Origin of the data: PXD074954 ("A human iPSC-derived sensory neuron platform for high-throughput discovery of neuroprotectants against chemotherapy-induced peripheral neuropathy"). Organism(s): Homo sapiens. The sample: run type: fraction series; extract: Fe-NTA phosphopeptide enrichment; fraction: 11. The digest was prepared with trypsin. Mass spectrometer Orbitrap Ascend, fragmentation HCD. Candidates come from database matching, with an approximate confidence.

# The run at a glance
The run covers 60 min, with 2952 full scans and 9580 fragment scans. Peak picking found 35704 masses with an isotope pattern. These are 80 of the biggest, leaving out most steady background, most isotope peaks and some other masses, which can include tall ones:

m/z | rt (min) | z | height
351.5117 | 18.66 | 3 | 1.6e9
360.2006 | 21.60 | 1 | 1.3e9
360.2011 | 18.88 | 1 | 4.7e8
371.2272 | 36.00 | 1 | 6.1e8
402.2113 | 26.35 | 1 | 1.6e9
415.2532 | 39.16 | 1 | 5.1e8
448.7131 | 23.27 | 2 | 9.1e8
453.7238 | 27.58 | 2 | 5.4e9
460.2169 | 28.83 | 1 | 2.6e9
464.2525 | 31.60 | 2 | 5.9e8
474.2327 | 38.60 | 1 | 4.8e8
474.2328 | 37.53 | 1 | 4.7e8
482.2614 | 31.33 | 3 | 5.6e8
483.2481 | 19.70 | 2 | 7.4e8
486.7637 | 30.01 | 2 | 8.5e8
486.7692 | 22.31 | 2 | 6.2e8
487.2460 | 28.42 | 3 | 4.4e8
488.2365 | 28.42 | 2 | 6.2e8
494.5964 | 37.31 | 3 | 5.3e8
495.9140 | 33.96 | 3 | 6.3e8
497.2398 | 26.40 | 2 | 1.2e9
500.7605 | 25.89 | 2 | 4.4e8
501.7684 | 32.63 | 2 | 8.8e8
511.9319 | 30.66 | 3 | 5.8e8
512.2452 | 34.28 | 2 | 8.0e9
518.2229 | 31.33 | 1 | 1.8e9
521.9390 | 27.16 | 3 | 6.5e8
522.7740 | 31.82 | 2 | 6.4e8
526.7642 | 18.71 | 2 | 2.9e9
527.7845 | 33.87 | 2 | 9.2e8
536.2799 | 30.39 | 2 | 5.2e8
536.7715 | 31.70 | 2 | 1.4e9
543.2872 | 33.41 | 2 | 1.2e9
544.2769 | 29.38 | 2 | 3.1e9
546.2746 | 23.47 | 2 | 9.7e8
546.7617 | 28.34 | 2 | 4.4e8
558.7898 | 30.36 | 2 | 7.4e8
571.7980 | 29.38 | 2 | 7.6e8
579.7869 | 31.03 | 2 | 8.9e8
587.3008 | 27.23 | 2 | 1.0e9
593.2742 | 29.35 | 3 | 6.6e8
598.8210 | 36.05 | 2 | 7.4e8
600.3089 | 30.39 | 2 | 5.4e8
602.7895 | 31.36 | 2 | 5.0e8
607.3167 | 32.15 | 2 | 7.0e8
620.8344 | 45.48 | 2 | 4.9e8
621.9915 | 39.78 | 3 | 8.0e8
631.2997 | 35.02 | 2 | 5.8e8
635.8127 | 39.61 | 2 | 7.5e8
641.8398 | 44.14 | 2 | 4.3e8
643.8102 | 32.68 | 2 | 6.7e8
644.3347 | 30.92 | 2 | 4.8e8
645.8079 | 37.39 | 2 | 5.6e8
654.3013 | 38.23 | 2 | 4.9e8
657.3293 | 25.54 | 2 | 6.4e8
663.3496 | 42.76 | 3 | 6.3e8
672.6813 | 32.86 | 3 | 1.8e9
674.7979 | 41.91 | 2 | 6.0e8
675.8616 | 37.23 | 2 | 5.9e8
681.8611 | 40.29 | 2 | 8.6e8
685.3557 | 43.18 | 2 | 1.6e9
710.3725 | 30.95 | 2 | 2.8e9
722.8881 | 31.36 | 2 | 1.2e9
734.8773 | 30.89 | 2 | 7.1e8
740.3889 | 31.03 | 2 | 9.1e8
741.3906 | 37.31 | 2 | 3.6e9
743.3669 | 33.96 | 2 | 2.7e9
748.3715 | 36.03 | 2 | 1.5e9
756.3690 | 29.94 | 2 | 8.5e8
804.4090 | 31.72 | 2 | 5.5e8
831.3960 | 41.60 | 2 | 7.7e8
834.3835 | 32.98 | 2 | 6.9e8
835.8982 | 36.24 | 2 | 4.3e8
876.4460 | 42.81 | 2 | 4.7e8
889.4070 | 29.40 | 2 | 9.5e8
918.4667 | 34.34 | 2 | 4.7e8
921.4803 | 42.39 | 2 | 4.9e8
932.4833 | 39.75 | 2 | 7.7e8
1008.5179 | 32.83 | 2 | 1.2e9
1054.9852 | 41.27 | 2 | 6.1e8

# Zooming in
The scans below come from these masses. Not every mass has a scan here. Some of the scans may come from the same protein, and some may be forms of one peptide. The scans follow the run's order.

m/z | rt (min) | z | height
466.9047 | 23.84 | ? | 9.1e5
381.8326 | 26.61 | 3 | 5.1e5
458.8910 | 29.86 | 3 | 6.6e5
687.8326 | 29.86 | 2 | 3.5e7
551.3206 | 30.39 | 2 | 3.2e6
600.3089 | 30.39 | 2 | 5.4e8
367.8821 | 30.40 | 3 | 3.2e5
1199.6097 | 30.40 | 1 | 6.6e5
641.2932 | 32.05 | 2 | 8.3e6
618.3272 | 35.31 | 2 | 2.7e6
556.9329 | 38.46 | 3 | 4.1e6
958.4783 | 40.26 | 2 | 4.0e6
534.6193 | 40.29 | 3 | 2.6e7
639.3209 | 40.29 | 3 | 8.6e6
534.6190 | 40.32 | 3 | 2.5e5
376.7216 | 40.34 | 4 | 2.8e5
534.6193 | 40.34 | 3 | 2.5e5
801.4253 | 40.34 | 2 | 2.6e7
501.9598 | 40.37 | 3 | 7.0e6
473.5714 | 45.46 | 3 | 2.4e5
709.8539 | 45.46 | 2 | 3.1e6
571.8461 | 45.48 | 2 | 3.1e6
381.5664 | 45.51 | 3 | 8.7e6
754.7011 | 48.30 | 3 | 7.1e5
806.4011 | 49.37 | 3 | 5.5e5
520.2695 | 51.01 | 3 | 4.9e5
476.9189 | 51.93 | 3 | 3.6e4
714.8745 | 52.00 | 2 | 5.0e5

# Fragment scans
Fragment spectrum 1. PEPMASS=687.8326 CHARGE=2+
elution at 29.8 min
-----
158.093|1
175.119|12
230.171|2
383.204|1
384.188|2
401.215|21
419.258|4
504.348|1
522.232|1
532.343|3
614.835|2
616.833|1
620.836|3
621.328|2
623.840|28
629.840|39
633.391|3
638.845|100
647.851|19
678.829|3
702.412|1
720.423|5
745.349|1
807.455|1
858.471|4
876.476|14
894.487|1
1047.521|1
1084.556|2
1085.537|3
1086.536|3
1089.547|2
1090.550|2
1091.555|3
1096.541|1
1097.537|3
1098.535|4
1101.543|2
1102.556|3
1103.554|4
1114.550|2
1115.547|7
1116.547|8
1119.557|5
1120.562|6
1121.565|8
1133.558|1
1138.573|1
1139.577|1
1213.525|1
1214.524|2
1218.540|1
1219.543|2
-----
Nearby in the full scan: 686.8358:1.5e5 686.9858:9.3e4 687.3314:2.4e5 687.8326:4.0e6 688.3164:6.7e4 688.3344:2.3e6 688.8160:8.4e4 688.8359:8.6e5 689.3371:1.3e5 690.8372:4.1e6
Peak labels:
158.09  y(1)-NH3
175.12  y(1)
383.20  y(3)-H2O
384.19  y(3)-NH3
401.22  y(3)
419.26  b(1)
504.35  a(2)
532.34  b(2)
633.39  b(3)
638.85  precursor-H3PO4 2+
678.83  precursor-H2O 2+
702.41  b(4)-H2O
720.42  b(4)
745.35  y(7)-H3PO4
807.46  b(5)
876.48  b(6)-H3PO4
Proposed sequence: (+304.21)-NITSSS(+79.97)PER
Conf.: high

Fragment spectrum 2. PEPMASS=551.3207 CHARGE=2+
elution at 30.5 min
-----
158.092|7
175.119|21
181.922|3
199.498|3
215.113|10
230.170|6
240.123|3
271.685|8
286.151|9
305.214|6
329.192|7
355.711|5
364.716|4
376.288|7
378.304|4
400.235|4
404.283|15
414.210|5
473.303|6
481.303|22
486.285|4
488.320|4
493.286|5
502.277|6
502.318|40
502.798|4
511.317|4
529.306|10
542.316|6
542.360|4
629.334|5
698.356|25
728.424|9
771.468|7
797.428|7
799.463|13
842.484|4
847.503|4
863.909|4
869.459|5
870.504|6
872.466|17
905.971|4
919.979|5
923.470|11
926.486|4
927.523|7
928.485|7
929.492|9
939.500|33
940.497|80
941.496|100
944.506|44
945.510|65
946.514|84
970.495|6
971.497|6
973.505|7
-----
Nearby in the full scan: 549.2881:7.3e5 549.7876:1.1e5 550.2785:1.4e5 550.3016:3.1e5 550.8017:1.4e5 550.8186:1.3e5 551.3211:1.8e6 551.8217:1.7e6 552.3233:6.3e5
Peak labels:
158.09  y(1)-NH3
175.12  y(1)
215.11  y(2)-NH3
286.15  y(3)-NH3
305.21  cleaved tag
376.29  a(1)
404.28  b(1)
414.21  y(5)-NH3
473.30  b(2)
542.32  precursor-H2O 2+
542.36  a(3)
629.33  y(7)
698.36  y(8)
728.42  b(5)
771.47  a(6)
799.46  b(6)
870.50  b(7)
927.52  b(8)
Proposed sequence: (+304.21)-VS(-18.01)PTGAAGR
Conf.: fairly high

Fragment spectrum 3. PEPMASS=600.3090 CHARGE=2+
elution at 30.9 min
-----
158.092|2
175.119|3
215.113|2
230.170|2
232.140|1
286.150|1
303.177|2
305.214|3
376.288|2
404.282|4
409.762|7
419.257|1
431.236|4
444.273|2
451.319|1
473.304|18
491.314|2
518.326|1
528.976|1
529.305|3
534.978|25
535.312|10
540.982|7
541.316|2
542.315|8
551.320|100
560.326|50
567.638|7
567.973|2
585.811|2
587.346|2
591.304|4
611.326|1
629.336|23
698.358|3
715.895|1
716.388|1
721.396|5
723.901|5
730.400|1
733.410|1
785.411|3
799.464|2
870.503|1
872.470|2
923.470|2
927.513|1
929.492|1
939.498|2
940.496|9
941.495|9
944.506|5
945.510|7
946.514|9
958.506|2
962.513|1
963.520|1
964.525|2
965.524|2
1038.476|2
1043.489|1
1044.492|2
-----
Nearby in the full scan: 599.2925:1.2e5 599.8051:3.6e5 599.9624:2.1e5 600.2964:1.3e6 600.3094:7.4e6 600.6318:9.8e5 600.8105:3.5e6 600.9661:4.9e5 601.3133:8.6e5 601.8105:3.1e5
Relative to scan 2, the neutral mass is about 97.98 Da heavier. Shared peaks include that scan's b(1), y(1) and y(7).
Peak labels:
158.09  y(1)-NH3
175.12  y(1)
215.11  y(2)-NH3
232.14  y(2)
286.15  y(3)-NH3
303.18  y(3)
305.21  cleaved tag
376.29  a(1)
404.28  b(1)
431.24  y(5)
473.30  b(2)-H3PO4
551.32  precursor-H3PO4 2+
591.30  precursor-H2O 2+
611.33  y(7)-H2O
629.34  y(7)
698.36  y(8)-H3PO4
799.46  b(6)-H3PO4
870.50  b(7)-H3PO4
927.51  b(8)-H3PO4
Proposed sequence: (+304.21)-VS(+79.97)PTGAAGR
Conf.: fairly high

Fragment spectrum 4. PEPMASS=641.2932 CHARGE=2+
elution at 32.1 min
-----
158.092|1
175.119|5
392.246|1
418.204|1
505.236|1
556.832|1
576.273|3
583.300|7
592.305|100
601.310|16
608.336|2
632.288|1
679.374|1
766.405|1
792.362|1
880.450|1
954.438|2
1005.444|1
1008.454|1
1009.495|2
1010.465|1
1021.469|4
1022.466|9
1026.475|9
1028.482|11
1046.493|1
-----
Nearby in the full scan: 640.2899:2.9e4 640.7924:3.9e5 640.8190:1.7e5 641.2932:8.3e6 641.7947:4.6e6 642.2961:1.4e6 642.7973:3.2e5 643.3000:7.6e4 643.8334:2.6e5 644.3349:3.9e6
Peak labels:
158.09  y(1)-NH3
175.12  y(1)
392.25  b(1)
418.20  y(4)
505.24  y(5)
576.27  y(6)
592.31  precursor-H3PO4 2+
608.34  b(3)-H3PO4
632.29  precursor-H2O 2+
679.37  b(4)-H3PO4
766.41  b(5)-H3PO4
792.36  y(8)-H3PO4
880.45  b(7)-H3PO4
1009.50  b(8)-H3PO4
Proposed sequence: (+304.21)-SFS(+79.97)ASGGER
Conf.: fairly high

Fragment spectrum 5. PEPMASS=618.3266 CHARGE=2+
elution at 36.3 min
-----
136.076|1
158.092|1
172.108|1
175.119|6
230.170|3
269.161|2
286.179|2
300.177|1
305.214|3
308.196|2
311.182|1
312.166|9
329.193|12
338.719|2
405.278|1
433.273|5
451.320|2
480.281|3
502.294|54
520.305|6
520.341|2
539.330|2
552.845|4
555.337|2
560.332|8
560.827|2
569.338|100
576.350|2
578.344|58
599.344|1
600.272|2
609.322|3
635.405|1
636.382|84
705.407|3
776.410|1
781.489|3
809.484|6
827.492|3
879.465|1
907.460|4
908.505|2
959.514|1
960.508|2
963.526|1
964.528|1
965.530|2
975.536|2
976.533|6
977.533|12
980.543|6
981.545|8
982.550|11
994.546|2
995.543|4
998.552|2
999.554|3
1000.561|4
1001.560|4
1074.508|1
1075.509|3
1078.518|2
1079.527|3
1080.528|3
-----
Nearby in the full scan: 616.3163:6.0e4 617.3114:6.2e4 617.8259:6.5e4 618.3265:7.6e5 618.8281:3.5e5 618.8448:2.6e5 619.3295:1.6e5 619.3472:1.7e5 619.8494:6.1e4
Peak labels:
158.09  y(1)-NH3
175.12  y(1)
305.21  cleaved tag
308.20  internal PPL
311.18  y(3)-H2O
312.17  y(3)-NH3
329.19  y(3)
405.28  a(1)
433.27  b(1)
502.29  b(2)-H3PO4
539.33  y(5)
569.34  precursor-H3PO4 2+
599.34  b(3)-H3PO4
600.27  b(2)
609.32  precursor-H2O 2+
636.38  y(6)
705.41  y(7)-H3PO4
809.48  b(5)-H3PO4
879.47  a(5)
907.46  b(5)
Proposed sequence: (+304.21)-QS(+79.97)PPLPGR
Conf.: high

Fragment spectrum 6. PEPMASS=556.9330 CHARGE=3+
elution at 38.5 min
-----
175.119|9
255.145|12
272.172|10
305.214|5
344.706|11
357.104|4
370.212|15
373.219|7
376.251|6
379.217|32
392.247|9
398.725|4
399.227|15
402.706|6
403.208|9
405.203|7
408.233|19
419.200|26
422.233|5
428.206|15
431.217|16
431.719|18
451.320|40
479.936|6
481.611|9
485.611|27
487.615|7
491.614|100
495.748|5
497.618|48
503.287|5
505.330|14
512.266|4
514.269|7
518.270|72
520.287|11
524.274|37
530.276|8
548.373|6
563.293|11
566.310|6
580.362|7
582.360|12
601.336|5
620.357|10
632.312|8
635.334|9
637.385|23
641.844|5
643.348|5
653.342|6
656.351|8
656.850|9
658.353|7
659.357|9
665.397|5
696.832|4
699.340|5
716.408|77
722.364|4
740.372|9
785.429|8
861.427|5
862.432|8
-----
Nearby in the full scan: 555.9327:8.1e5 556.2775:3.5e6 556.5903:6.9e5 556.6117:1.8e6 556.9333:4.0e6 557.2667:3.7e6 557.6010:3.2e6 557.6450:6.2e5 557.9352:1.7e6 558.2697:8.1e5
Peak labels:
175.12  y(1)
255.15  y(2)-NH3
272.17  y(2)
305.21  cleaved tag
344.71  b(4)-H3PO4 2+
373.22  y(3)
376.25  b(1)
428.21  b(5)-H3PO4 2+
520.29  y(4)
524.27  precursor-H3PO4 3+
716.41  y(6)
785.43  y(7)-H3PO4
Proposed sequence: (+304.21)-AS(+79.97)SRS(+79.97)PVFTPR
Conf.: low
Competing matches: (+304.21)-ASS(+79.97)RS(+79.97)PVFTPR, low

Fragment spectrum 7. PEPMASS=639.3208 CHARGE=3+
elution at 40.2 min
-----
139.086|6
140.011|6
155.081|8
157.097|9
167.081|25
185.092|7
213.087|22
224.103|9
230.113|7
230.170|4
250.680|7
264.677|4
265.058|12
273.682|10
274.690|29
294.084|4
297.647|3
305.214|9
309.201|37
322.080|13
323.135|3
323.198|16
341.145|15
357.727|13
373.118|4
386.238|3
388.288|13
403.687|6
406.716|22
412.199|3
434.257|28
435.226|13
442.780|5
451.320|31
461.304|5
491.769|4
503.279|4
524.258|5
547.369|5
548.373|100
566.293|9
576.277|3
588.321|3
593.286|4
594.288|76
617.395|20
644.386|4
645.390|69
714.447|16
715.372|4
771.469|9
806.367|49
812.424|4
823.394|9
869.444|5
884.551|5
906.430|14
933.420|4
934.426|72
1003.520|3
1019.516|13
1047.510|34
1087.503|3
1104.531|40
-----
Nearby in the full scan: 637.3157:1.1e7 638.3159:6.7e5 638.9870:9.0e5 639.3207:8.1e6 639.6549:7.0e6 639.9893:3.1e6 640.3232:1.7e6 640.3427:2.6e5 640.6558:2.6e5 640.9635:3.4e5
Peak labels:
155.08  internal GP
185.09  internal PD-CO
213.09  internal PD
265.06  internal PS(+79.97)
274.69  y(2) 2+
305.21  cleaved tag
309.20  y(3)-H3PO4 2+
322.08  internal GPS(+79.97)
341.15  internal PDQ
357.73  y(4)-H3PO4 2+
373.12  internal C(+57.02)PD
386.24  y(5)-H3PO4 2+
406.72  y(4) 2+
434.26  b(1)
435.23  y(5) 2+
442.78  y(6)-H3PO4 2+
451.32  y(1)
491.77  y(6) 2+
548.37  y(2)
566.29  a(2)
576.28  b(2)-H2O
594.29  b(2)
617.40  y(3)-H3PO4
714.45  y(4)-H3PO4
715.37  y(3)
771.47  y(5)-H3PO4
806.37  b(4)
812.42  y(4)
869.44  y(5)
884.55  y(6)-H3PO4
906.43  a(5)
934.43  b(5)
1019.52  a(6)
1047.51  b(6)
1087.50  b(7)-NH3
1104.53  b(7)
Proposed sequence: (+304.21)-EC(+57.02)PDQLGPS(+79.97)PK(+304.21)
Conf.: high

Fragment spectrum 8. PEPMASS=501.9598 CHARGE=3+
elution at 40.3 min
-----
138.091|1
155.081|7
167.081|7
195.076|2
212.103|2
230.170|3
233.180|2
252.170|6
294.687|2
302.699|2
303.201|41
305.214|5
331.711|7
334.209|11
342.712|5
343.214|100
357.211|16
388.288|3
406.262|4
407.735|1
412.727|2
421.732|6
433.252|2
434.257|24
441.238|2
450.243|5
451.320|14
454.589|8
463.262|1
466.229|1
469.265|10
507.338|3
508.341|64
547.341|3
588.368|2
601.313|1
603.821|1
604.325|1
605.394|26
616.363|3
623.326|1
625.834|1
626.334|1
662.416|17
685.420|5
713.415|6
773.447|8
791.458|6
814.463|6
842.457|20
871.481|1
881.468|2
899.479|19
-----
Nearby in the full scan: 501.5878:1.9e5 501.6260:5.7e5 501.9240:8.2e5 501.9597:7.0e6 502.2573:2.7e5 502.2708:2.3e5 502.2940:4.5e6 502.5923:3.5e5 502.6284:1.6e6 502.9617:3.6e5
Peak labels:
155.08  internal GP
167.08  internal S(-18.01)P
212.10  internal GPG
294.69  y(3)-NH3 2+
303.20  y(3) 2+
305.21  cleaved tag
331.71  y(4) 2+
406.26  a(1)
434.26  b(1)
451.32  y(1)
508.34  y(2)
547.34  b(2)
588.37  a(3)
605.39  y(3)
616.36  b(3)
662.42  y(4)
685.42  a(4)
713.42  b(4)
773.45  y(5)-H2O
791.46  y(5)
814.46  a(5)
842.46  b(5)
871.48  y(6)-NH3
881.47  b(6)-H2O
899.48  b(6)
Proposed sequence: (+304.21)-ELS(-18.01)PEGPGK(+304.21)
Conf.: fairly high

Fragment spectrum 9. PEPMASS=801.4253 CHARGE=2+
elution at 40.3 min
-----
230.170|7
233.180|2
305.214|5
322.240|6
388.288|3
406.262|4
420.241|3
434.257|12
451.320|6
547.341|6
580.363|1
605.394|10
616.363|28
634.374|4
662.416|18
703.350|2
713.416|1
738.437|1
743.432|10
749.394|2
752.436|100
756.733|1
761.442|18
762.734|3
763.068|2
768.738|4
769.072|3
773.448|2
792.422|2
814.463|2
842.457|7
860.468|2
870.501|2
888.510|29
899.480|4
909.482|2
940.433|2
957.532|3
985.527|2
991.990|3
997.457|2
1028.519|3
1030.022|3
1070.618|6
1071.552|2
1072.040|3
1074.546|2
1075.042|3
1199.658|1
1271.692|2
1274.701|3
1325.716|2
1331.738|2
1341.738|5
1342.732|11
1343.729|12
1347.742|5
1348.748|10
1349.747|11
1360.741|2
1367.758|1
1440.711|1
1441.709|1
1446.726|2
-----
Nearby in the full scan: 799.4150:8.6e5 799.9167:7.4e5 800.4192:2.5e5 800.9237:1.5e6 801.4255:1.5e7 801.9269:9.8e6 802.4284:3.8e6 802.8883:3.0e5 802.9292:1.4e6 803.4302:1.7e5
Against scan 8, this peptide measures about 97.98 Da heavier. Recurring here: that scan's b(1), b(2), y(1), y(3) and y(4). Moved by the same mass: scan 8's b(5) to 940.43, b(6) to 997.46.
Peak labels:
305.21  cleaved tag
406.26  a(1)
434.26  b(1)
451.32  y(1)
547.34  b(2)
605.39  y(3)
616.36  b(3)-H3PO4
662.42  y(4)
713.42  b(4)-H3PO4
752.44  precursor-H3PO4 2+
773.45  y(5)-H2O
792.42  precursor-H2O 2+
842.46  b(5)-H3PO4
870.50  y(6)-H2O
888.51  y(6)
899.48  b(6)-H3PO4
940.43  b(5)
957.53  y(7)-H3PO4
997.46  b(6)
1070.62  y(8)-H3PO4
Proposed sequence: (+304.21)-ELS(+79.97)PEGPGK(+304.21)
Conf.: high

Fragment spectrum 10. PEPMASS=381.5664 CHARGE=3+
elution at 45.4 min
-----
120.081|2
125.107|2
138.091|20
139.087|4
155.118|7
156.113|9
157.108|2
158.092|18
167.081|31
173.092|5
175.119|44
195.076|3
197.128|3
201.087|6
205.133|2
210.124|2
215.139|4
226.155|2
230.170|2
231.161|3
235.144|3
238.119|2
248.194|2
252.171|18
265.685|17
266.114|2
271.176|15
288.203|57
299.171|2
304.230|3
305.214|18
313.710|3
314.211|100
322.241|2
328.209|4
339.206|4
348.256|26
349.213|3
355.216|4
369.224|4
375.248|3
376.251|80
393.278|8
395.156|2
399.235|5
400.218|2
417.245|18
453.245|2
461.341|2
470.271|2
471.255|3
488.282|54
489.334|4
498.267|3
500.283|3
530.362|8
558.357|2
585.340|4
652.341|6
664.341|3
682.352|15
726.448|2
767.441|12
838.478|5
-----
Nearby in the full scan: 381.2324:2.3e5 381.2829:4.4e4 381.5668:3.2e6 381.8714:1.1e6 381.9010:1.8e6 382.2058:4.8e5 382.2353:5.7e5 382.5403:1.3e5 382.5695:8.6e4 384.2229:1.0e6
Peak labels:
139.09  internal S(-18.01)P-CO
157.11  y(1)-H2O
158.09  y(1)-NH3
167.08  internal S(-18.01)P
173.09  internal AE-CO
175.12  y(1)
201.09  internal AE
238.12  internal S(-18.01)PA
271.18  y(2)-NH3
288.20  y(2)
305.21  cleaved tag
348.26  a(1)
376.25  b(1)
399.24  y(3)-H2O
400.22  y(3)-NH3
417.25  y(3)
461.34  a(2)
470.27  y(4)-H2O
471.26  y(4)-NH3
488.28  y(4)
489.33  b(2)
530.36  a(3)
558.36  b(3)
585.34  y(5)
726.45  b(5)
767.44  y(7)
Proposed sequence: (+304.21)-ALS(-18.01)PAELR
Conf.: fairly high

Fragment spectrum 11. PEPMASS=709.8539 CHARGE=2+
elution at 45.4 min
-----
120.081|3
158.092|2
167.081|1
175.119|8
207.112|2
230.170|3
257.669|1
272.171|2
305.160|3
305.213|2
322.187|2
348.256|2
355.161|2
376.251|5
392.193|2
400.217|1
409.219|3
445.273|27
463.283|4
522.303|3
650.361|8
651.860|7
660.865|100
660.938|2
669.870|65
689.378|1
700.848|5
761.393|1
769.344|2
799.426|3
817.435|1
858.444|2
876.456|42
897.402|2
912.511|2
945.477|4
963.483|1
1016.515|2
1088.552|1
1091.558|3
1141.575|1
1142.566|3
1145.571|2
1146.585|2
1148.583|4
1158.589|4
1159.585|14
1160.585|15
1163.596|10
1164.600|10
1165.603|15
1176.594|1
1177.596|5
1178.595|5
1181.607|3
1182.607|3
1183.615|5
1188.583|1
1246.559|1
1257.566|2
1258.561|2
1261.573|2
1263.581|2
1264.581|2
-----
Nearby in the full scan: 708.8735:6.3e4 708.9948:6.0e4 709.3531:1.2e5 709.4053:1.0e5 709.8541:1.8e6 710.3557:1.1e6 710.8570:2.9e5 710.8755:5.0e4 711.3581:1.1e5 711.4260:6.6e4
Peak labels:
120.08  immonium F
158.09  y(1)-NH3
175.12  y(1)
305.16  y(2)-NH3
305.21  cleaved tag
322.19  y(2)
348.26  a(1)
355.16  internal PEQ
376.25  b(1)
392.19  y(3)-NH3
409.22  y(3)
445.27  b(2)-H3PO4
522.30  y(4)
650.36  y(5)
660.87  precursor-H3PO4 2+
700.85  precursor-H2O 2+
761.39  y(6)-H2O
769.34  b(4)
799.43  b(5)-H3PO4
858.44  y(7)-H2O
876.46  y(7)
897.40  b(5)
912.51  b(6)-H3PO4
945.48  y(8)-H3PO4
Proposed sequence: (+304.21)-AS(+79.97)PEQLSFR
Conf.: high

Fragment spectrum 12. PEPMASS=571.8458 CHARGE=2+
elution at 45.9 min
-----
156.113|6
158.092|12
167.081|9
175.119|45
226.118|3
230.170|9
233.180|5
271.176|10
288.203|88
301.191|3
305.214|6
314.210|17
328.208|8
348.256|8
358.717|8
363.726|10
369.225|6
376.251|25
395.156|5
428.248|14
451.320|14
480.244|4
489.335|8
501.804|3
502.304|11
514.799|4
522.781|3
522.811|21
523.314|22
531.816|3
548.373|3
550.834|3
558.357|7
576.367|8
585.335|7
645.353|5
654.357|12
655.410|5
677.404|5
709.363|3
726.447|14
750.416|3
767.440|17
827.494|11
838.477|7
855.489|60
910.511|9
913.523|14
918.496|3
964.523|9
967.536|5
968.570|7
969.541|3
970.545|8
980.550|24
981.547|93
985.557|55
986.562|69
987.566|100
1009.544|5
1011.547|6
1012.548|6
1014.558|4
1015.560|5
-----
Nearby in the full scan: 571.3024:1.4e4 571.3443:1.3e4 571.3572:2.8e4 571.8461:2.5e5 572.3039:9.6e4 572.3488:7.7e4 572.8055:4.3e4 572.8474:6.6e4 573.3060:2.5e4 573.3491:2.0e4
Same neutral mass as scan 10, at another charge. Recurring here: scan 10's b(1), b(2), b(3), b(5), y(1), y(2), y(5) and y(7).
Peak labels:
158.09  y(1)-NH3
175.12  y(1)
271.18  y(2)-NH3
288.20  y(2)
305.21  cleaved tag
348.26  a(1)
376.25  b(1)
489.34  b(2)
558.36  b(3)
585.34  y(5)
654.36  y(6)
655.41  b(4)
726.45  b(5)
750.42  y(7)-NH3
767.44  y(7)
827.49  a(6)
855.49  b(6)
968.57  b(7)
Proposed sequence: (+304.21)-ALS(-18.01)PAELR
Conf.: fairly high

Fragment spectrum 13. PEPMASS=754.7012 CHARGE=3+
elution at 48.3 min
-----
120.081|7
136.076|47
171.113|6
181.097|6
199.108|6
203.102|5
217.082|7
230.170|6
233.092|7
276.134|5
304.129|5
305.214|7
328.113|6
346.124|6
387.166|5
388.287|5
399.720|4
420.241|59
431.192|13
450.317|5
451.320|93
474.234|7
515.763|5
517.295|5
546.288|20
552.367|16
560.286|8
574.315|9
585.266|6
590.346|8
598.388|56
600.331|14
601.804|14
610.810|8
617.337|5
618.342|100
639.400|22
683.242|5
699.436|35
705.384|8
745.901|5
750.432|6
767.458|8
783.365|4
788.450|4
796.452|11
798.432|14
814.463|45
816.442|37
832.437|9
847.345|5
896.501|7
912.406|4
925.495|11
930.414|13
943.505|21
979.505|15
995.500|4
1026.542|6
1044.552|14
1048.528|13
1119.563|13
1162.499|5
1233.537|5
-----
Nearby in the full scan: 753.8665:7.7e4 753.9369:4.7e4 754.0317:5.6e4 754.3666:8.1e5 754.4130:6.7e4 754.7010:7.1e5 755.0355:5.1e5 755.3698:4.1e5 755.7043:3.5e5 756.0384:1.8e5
Peak labels:
120.08  immonium F
136.08  immonium Y
171.11  internal PT-CO
181.10  internal PT-H2O
199.11  internal PT
217.08  internal DT
305.21  cleaved tag
328.11  internal TED-H2O
346.12  internal TED
420.24  b(1)
451.32  y(1)
517.30  b(2)
590.35  a(3)
598.39  y(2)
600.33  b(3)-H2O
618.34  b(3)
699.44  y(3)
788.45  a(5)
796.45  y(4)-H2O
798.43  b(5)-H2O
814.46  y(4)
816.44  b(5)
925.50  y(5)-H2O
943.51  y(5)
979.51  b(6)
1026.54  y(6)-H2O
1044.55  y(6)
1048.53  b(7)-H3PO4
1119.56  b(8)-H3PO4
Proposed sequence: (+304.21)-DPTPTYS(+79.97)ATEDTFK(+304.21) selected as M+1
Conf.: high

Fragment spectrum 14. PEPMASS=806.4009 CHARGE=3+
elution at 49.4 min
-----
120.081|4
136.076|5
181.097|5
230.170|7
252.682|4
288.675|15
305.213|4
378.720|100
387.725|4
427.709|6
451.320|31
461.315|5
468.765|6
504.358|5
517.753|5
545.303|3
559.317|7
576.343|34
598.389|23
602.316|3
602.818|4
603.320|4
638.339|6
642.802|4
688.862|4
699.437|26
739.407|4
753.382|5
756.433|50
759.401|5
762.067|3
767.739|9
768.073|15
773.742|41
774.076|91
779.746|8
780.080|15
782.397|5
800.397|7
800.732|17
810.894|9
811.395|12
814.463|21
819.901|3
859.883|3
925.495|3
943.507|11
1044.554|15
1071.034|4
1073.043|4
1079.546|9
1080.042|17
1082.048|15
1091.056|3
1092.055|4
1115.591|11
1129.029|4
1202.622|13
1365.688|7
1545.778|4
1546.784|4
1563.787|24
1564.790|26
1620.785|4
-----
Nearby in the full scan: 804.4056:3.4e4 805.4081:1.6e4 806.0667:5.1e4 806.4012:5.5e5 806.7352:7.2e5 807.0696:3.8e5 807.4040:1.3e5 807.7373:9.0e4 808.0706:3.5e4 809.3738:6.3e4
Peak labels:
120.08  immonium F
136.08  immonium Y
288.68  b(2) 2+
305.21  cleaved tag
378.72  b(4)-H3PO4 2+
427.71  b(4) 2+
451.32  y(1)
461.32  b(1)
517.75  b(6)-H2O 2+
559.32  b(2)-NH3
576.34  b(2)
598.39  y(2)
602.82  b(8)-H3PO4 2+
603.32  b(8)-H3PO4 2+ M+1
638.34  b(9)-H3PO4 2+
642.80  b(8)-H2O 2+
688.86  b(10)-H3PO4 2+
699.44  y(3)
753.38  b(11)-H3PO4 2+
756.43  b(4)-H3PO4
773.74  precursor-H3PO4 3+
774.08  precursor-H3PO4 3+ M+1
782.40  y(11) 2+
800.40  precursor-H2O 3+
800.73  precursor-NH3 3+
810.89  b(12)-H3PO4 2+
811.40  b(12)-H3PO4 2+ M+1
814.46  y(4)
859.88  b(12) 2+
925.50  y(5)-H2O
943.51  y(5)
1044.55  y(6)
1115.59  y(7)
1202.62  y(8)
1365.69  y(9)
1545.78  y(11)-H2O
1546.78  y(11)-H2O M+1
1563.79  y(11)
1564.79  y(11) M+1
1620.79  b(12)-H3PO4
Proposed sequence: (+304.21)-RDPT(+79.97)PTYSATEDTFK(+304.21)
Conf.: high

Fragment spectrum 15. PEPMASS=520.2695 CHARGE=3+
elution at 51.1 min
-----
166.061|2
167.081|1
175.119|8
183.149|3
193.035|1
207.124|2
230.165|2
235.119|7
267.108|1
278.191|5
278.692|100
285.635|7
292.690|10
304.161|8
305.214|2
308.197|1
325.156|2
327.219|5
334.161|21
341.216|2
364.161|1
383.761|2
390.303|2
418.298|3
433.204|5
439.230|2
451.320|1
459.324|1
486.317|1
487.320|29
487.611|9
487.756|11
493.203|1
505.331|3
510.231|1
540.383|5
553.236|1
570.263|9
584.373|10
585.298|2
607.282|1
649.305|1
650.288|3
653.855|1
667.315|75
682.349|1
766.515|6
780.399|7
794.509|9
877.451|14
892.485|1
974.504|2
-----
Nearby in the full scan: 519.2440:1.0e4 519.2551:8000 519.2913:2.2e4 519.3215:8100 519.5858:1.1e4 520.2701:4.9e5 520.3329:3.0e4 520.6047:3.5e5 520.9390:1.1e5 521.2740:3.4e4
Peak labels:
175.12  y(1)
207.12  internal PH-CO
235.12  internal PH
267.11  internal HE
285.64  y(4) 2+
304.16  y(2)
305.21  cleaved tag
308.20  internal PPL
325.16  y(5)-H2O 2+
334.16  y(5) 2+
364.16  internal PHE
390.30  a(1)
418.30  b(1)
433.20  y(3)
439.23  y(7) 2+
487.32  b(2)-H3PO4
487.61  precursor-H3PO4 3+
487.76  y(8) 2+
493.20  internal PHEE
553.24  y(4)-NH3
570.26  y(4)
584.37  b(3)-H3PO4
585.30  b(2)
649.31  y(5)-H2O
650.29  y(5)-NH3
667.32  y(5)
682.35  b(3)
780.40  y(6)
794.51  b(5)-H3PO4
877.45  y(7)
892.49  b(5)
974.50  y(8)
Proposed sequence: (+304.21)-LS(+79.97)PPLPHEER
Conf.: high

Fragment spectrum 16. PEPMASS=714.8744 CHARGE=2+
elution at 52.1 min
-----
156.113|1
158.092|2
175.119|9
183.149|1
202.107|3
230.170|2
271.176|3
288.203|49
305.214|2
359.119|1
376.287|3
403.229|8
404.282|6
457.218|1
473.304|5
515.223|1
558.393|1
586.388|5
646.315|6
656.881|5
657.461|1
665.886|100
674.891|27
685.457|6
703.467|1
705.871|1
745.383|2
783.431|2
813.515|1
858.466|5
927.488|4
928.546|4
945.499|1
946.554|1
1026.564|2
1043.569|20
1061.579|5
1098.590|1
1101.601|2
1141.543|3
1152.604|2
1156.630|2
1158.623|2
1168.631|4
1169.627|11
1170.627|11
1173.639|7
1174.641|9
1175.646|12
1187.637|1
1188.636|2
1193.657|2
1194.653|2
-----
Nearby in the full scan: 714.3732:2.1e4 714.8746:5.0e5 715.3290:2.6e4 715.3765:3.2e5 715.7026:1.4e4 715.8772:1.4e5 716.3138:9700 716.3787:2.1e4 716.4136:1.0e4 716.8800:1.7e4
Peak labels:
158.09  y(1)-NH3
175.12  y(1)
271.18  y(2)-NH3
288.20  y(2)
305.21  cleaved tag
359.12  internal GADD
376.29  a(1)
403.23  y(3)
404.28  b(1)
473.30  b(2)-H3PO4
586.39  b(3)-H3PO4
646.32  y(6)
665.89  precursor-H3PO4 2+
685.46  b(4)-H3PO4
705.87  precursor-H2O 2+
745.38  y(7)
783.43  b(4)
813.52  b(6)-H3PO4
858.47  y(8)
927.49  y(9)-H3PO4
928.55  b(7)-H3PO4
1043.57  b(8)-H3PO4
1141.54  b(8)
Proposed sequence: (+304.21)-VS(+79.97)LVGADDLR
Conf.: high

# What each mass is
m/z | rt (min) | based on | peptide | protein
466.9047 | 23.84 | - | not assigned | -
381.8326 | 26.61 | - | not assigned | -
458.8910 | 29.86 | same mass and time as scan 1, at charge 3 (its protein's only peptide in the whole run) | (+304.21)-NITSSS(+79.97)PER | OFD1 (rests on one peptide)
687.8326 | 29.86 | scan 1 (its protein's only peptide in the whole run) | (+304.21)-NITSSS(+79.97)PER | OFD1 (rests on one peptide)
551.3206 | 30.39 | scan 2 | (+304.21)-VS(-18.01)PTGAAGR | SCRIB
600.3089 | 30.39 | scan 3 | (+304.21)-VS(+79.97)PTGAAGR | SCRIB
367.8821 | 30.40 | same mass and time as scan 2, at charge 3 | (+304.21)-VS(-18.01)PTGAAGR | SCRIB
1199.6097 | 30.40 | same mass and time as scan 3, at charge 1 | (+304.21)-VS(+79.97)PTGAAGR | SCRIB
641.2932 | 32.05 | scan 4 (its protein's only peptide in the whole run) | (+304.21)-SFS(+79.97)ASGGER | NEK10 (rests on one peptide)
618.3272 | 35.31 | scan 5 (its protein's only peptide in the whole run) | (+304.21)-QS(+79.97)PPLPGR | ZDHHC5 (rests on one peptide)
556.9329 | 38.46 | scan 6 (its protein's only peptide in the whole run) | (+304.21)-AS(+79.97)SRS(+79.97)PVFTPR (site uncertain) | VAV2 (rests on one peptide)
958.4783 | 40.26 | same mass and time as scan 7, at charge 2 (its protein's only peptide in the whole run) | (+304.21)-EC(+57.02)PDQLGPS(+79.97)PK(+304.21) | NCOA2 (rests on one peptide)
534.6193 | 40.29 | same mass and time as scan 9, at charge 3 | (+304.21)-ELS(+79.97)PEGPGK(+304.21) | SCRIB
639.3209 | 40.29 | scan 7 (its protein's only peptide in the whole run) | (+304.21)-EC(+57.02)PDQLGPS(+79.97)PK(+304.21) | NCOA2 (rests on one peptide)
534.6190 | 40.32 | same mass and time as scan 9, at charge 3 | (+304.21)-ELS(+79.97)PEGPGK(+304.21) | SCRIB
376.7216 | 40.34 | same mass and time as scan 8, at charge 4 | (+304.21)-ELS(-18.01)PEGPGK(+304.21) | SCRIB
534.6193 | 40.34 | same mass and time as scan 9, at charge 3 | (+304.21)-ELS(+79.97)PEGPGK(+304.21) | SCRIB
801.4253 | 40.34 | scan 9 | (+304.21)-ELS(+79.97)PEGPGK(+304.21) | SCRIB
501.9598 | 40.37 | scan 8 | (+304.21)-ELS(-18.01)PEGPGK(+304.21) | SCRIB
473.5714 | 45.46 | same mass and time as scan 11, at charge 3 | (+304.21)-AS(+79.97)PEQLSFR | SCRIB
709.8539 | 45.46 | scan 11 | (+304.21)-AS(+79.97)PEQLSFR | SCRIB
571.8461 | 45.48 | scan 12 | (+304.21)-ALS(-18.01)PAELR | SCRIB
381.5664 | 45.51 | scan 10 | (+304.21)-ALS(-18.01)PAELR | SCRIB
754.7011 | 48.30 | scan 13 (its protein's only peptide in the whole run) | (+304.21)-DPTPTYS(+79.97)ATEDTFK(+304.21) selected as M+1 | LRP2 (rests on one peptide)
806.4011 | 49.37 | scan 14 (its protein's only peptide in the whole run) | (+304.21)-RDPT(+79.97)PTYSATEDTFK(+304.21) | LRP2 (rests on one peptide)
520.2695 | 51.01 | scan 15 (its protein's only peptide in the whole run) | (+304.21)-LS(+79.97)PPLPHEER | CEP164 (rests on one peptide)
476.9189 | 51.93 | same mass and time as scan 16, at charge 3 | (+304.21)-VS(+79.97)LVGADDLR | SCRIB
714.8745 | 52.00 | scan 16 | (+304.21)-VS(+79.97)LVGADDLR | SCRIB

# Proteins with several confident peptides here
- Scans 2, 3, 8, 9, 10, 11, 12 and 16: 5 peptides of Protein scribble homolog (SCRIB, Q14160). These scans cover residues 1139-1147, 1230-1238, 1347-1355, 1377-1386 and 1484-1491 of its 1655 residues.
- Scans 13 and 14: 2 peptides of Low-density lipoprotein receptor-related protein 2 (LRP2, P98164). These scans cover residues 4629-4643 of its 4655 residues.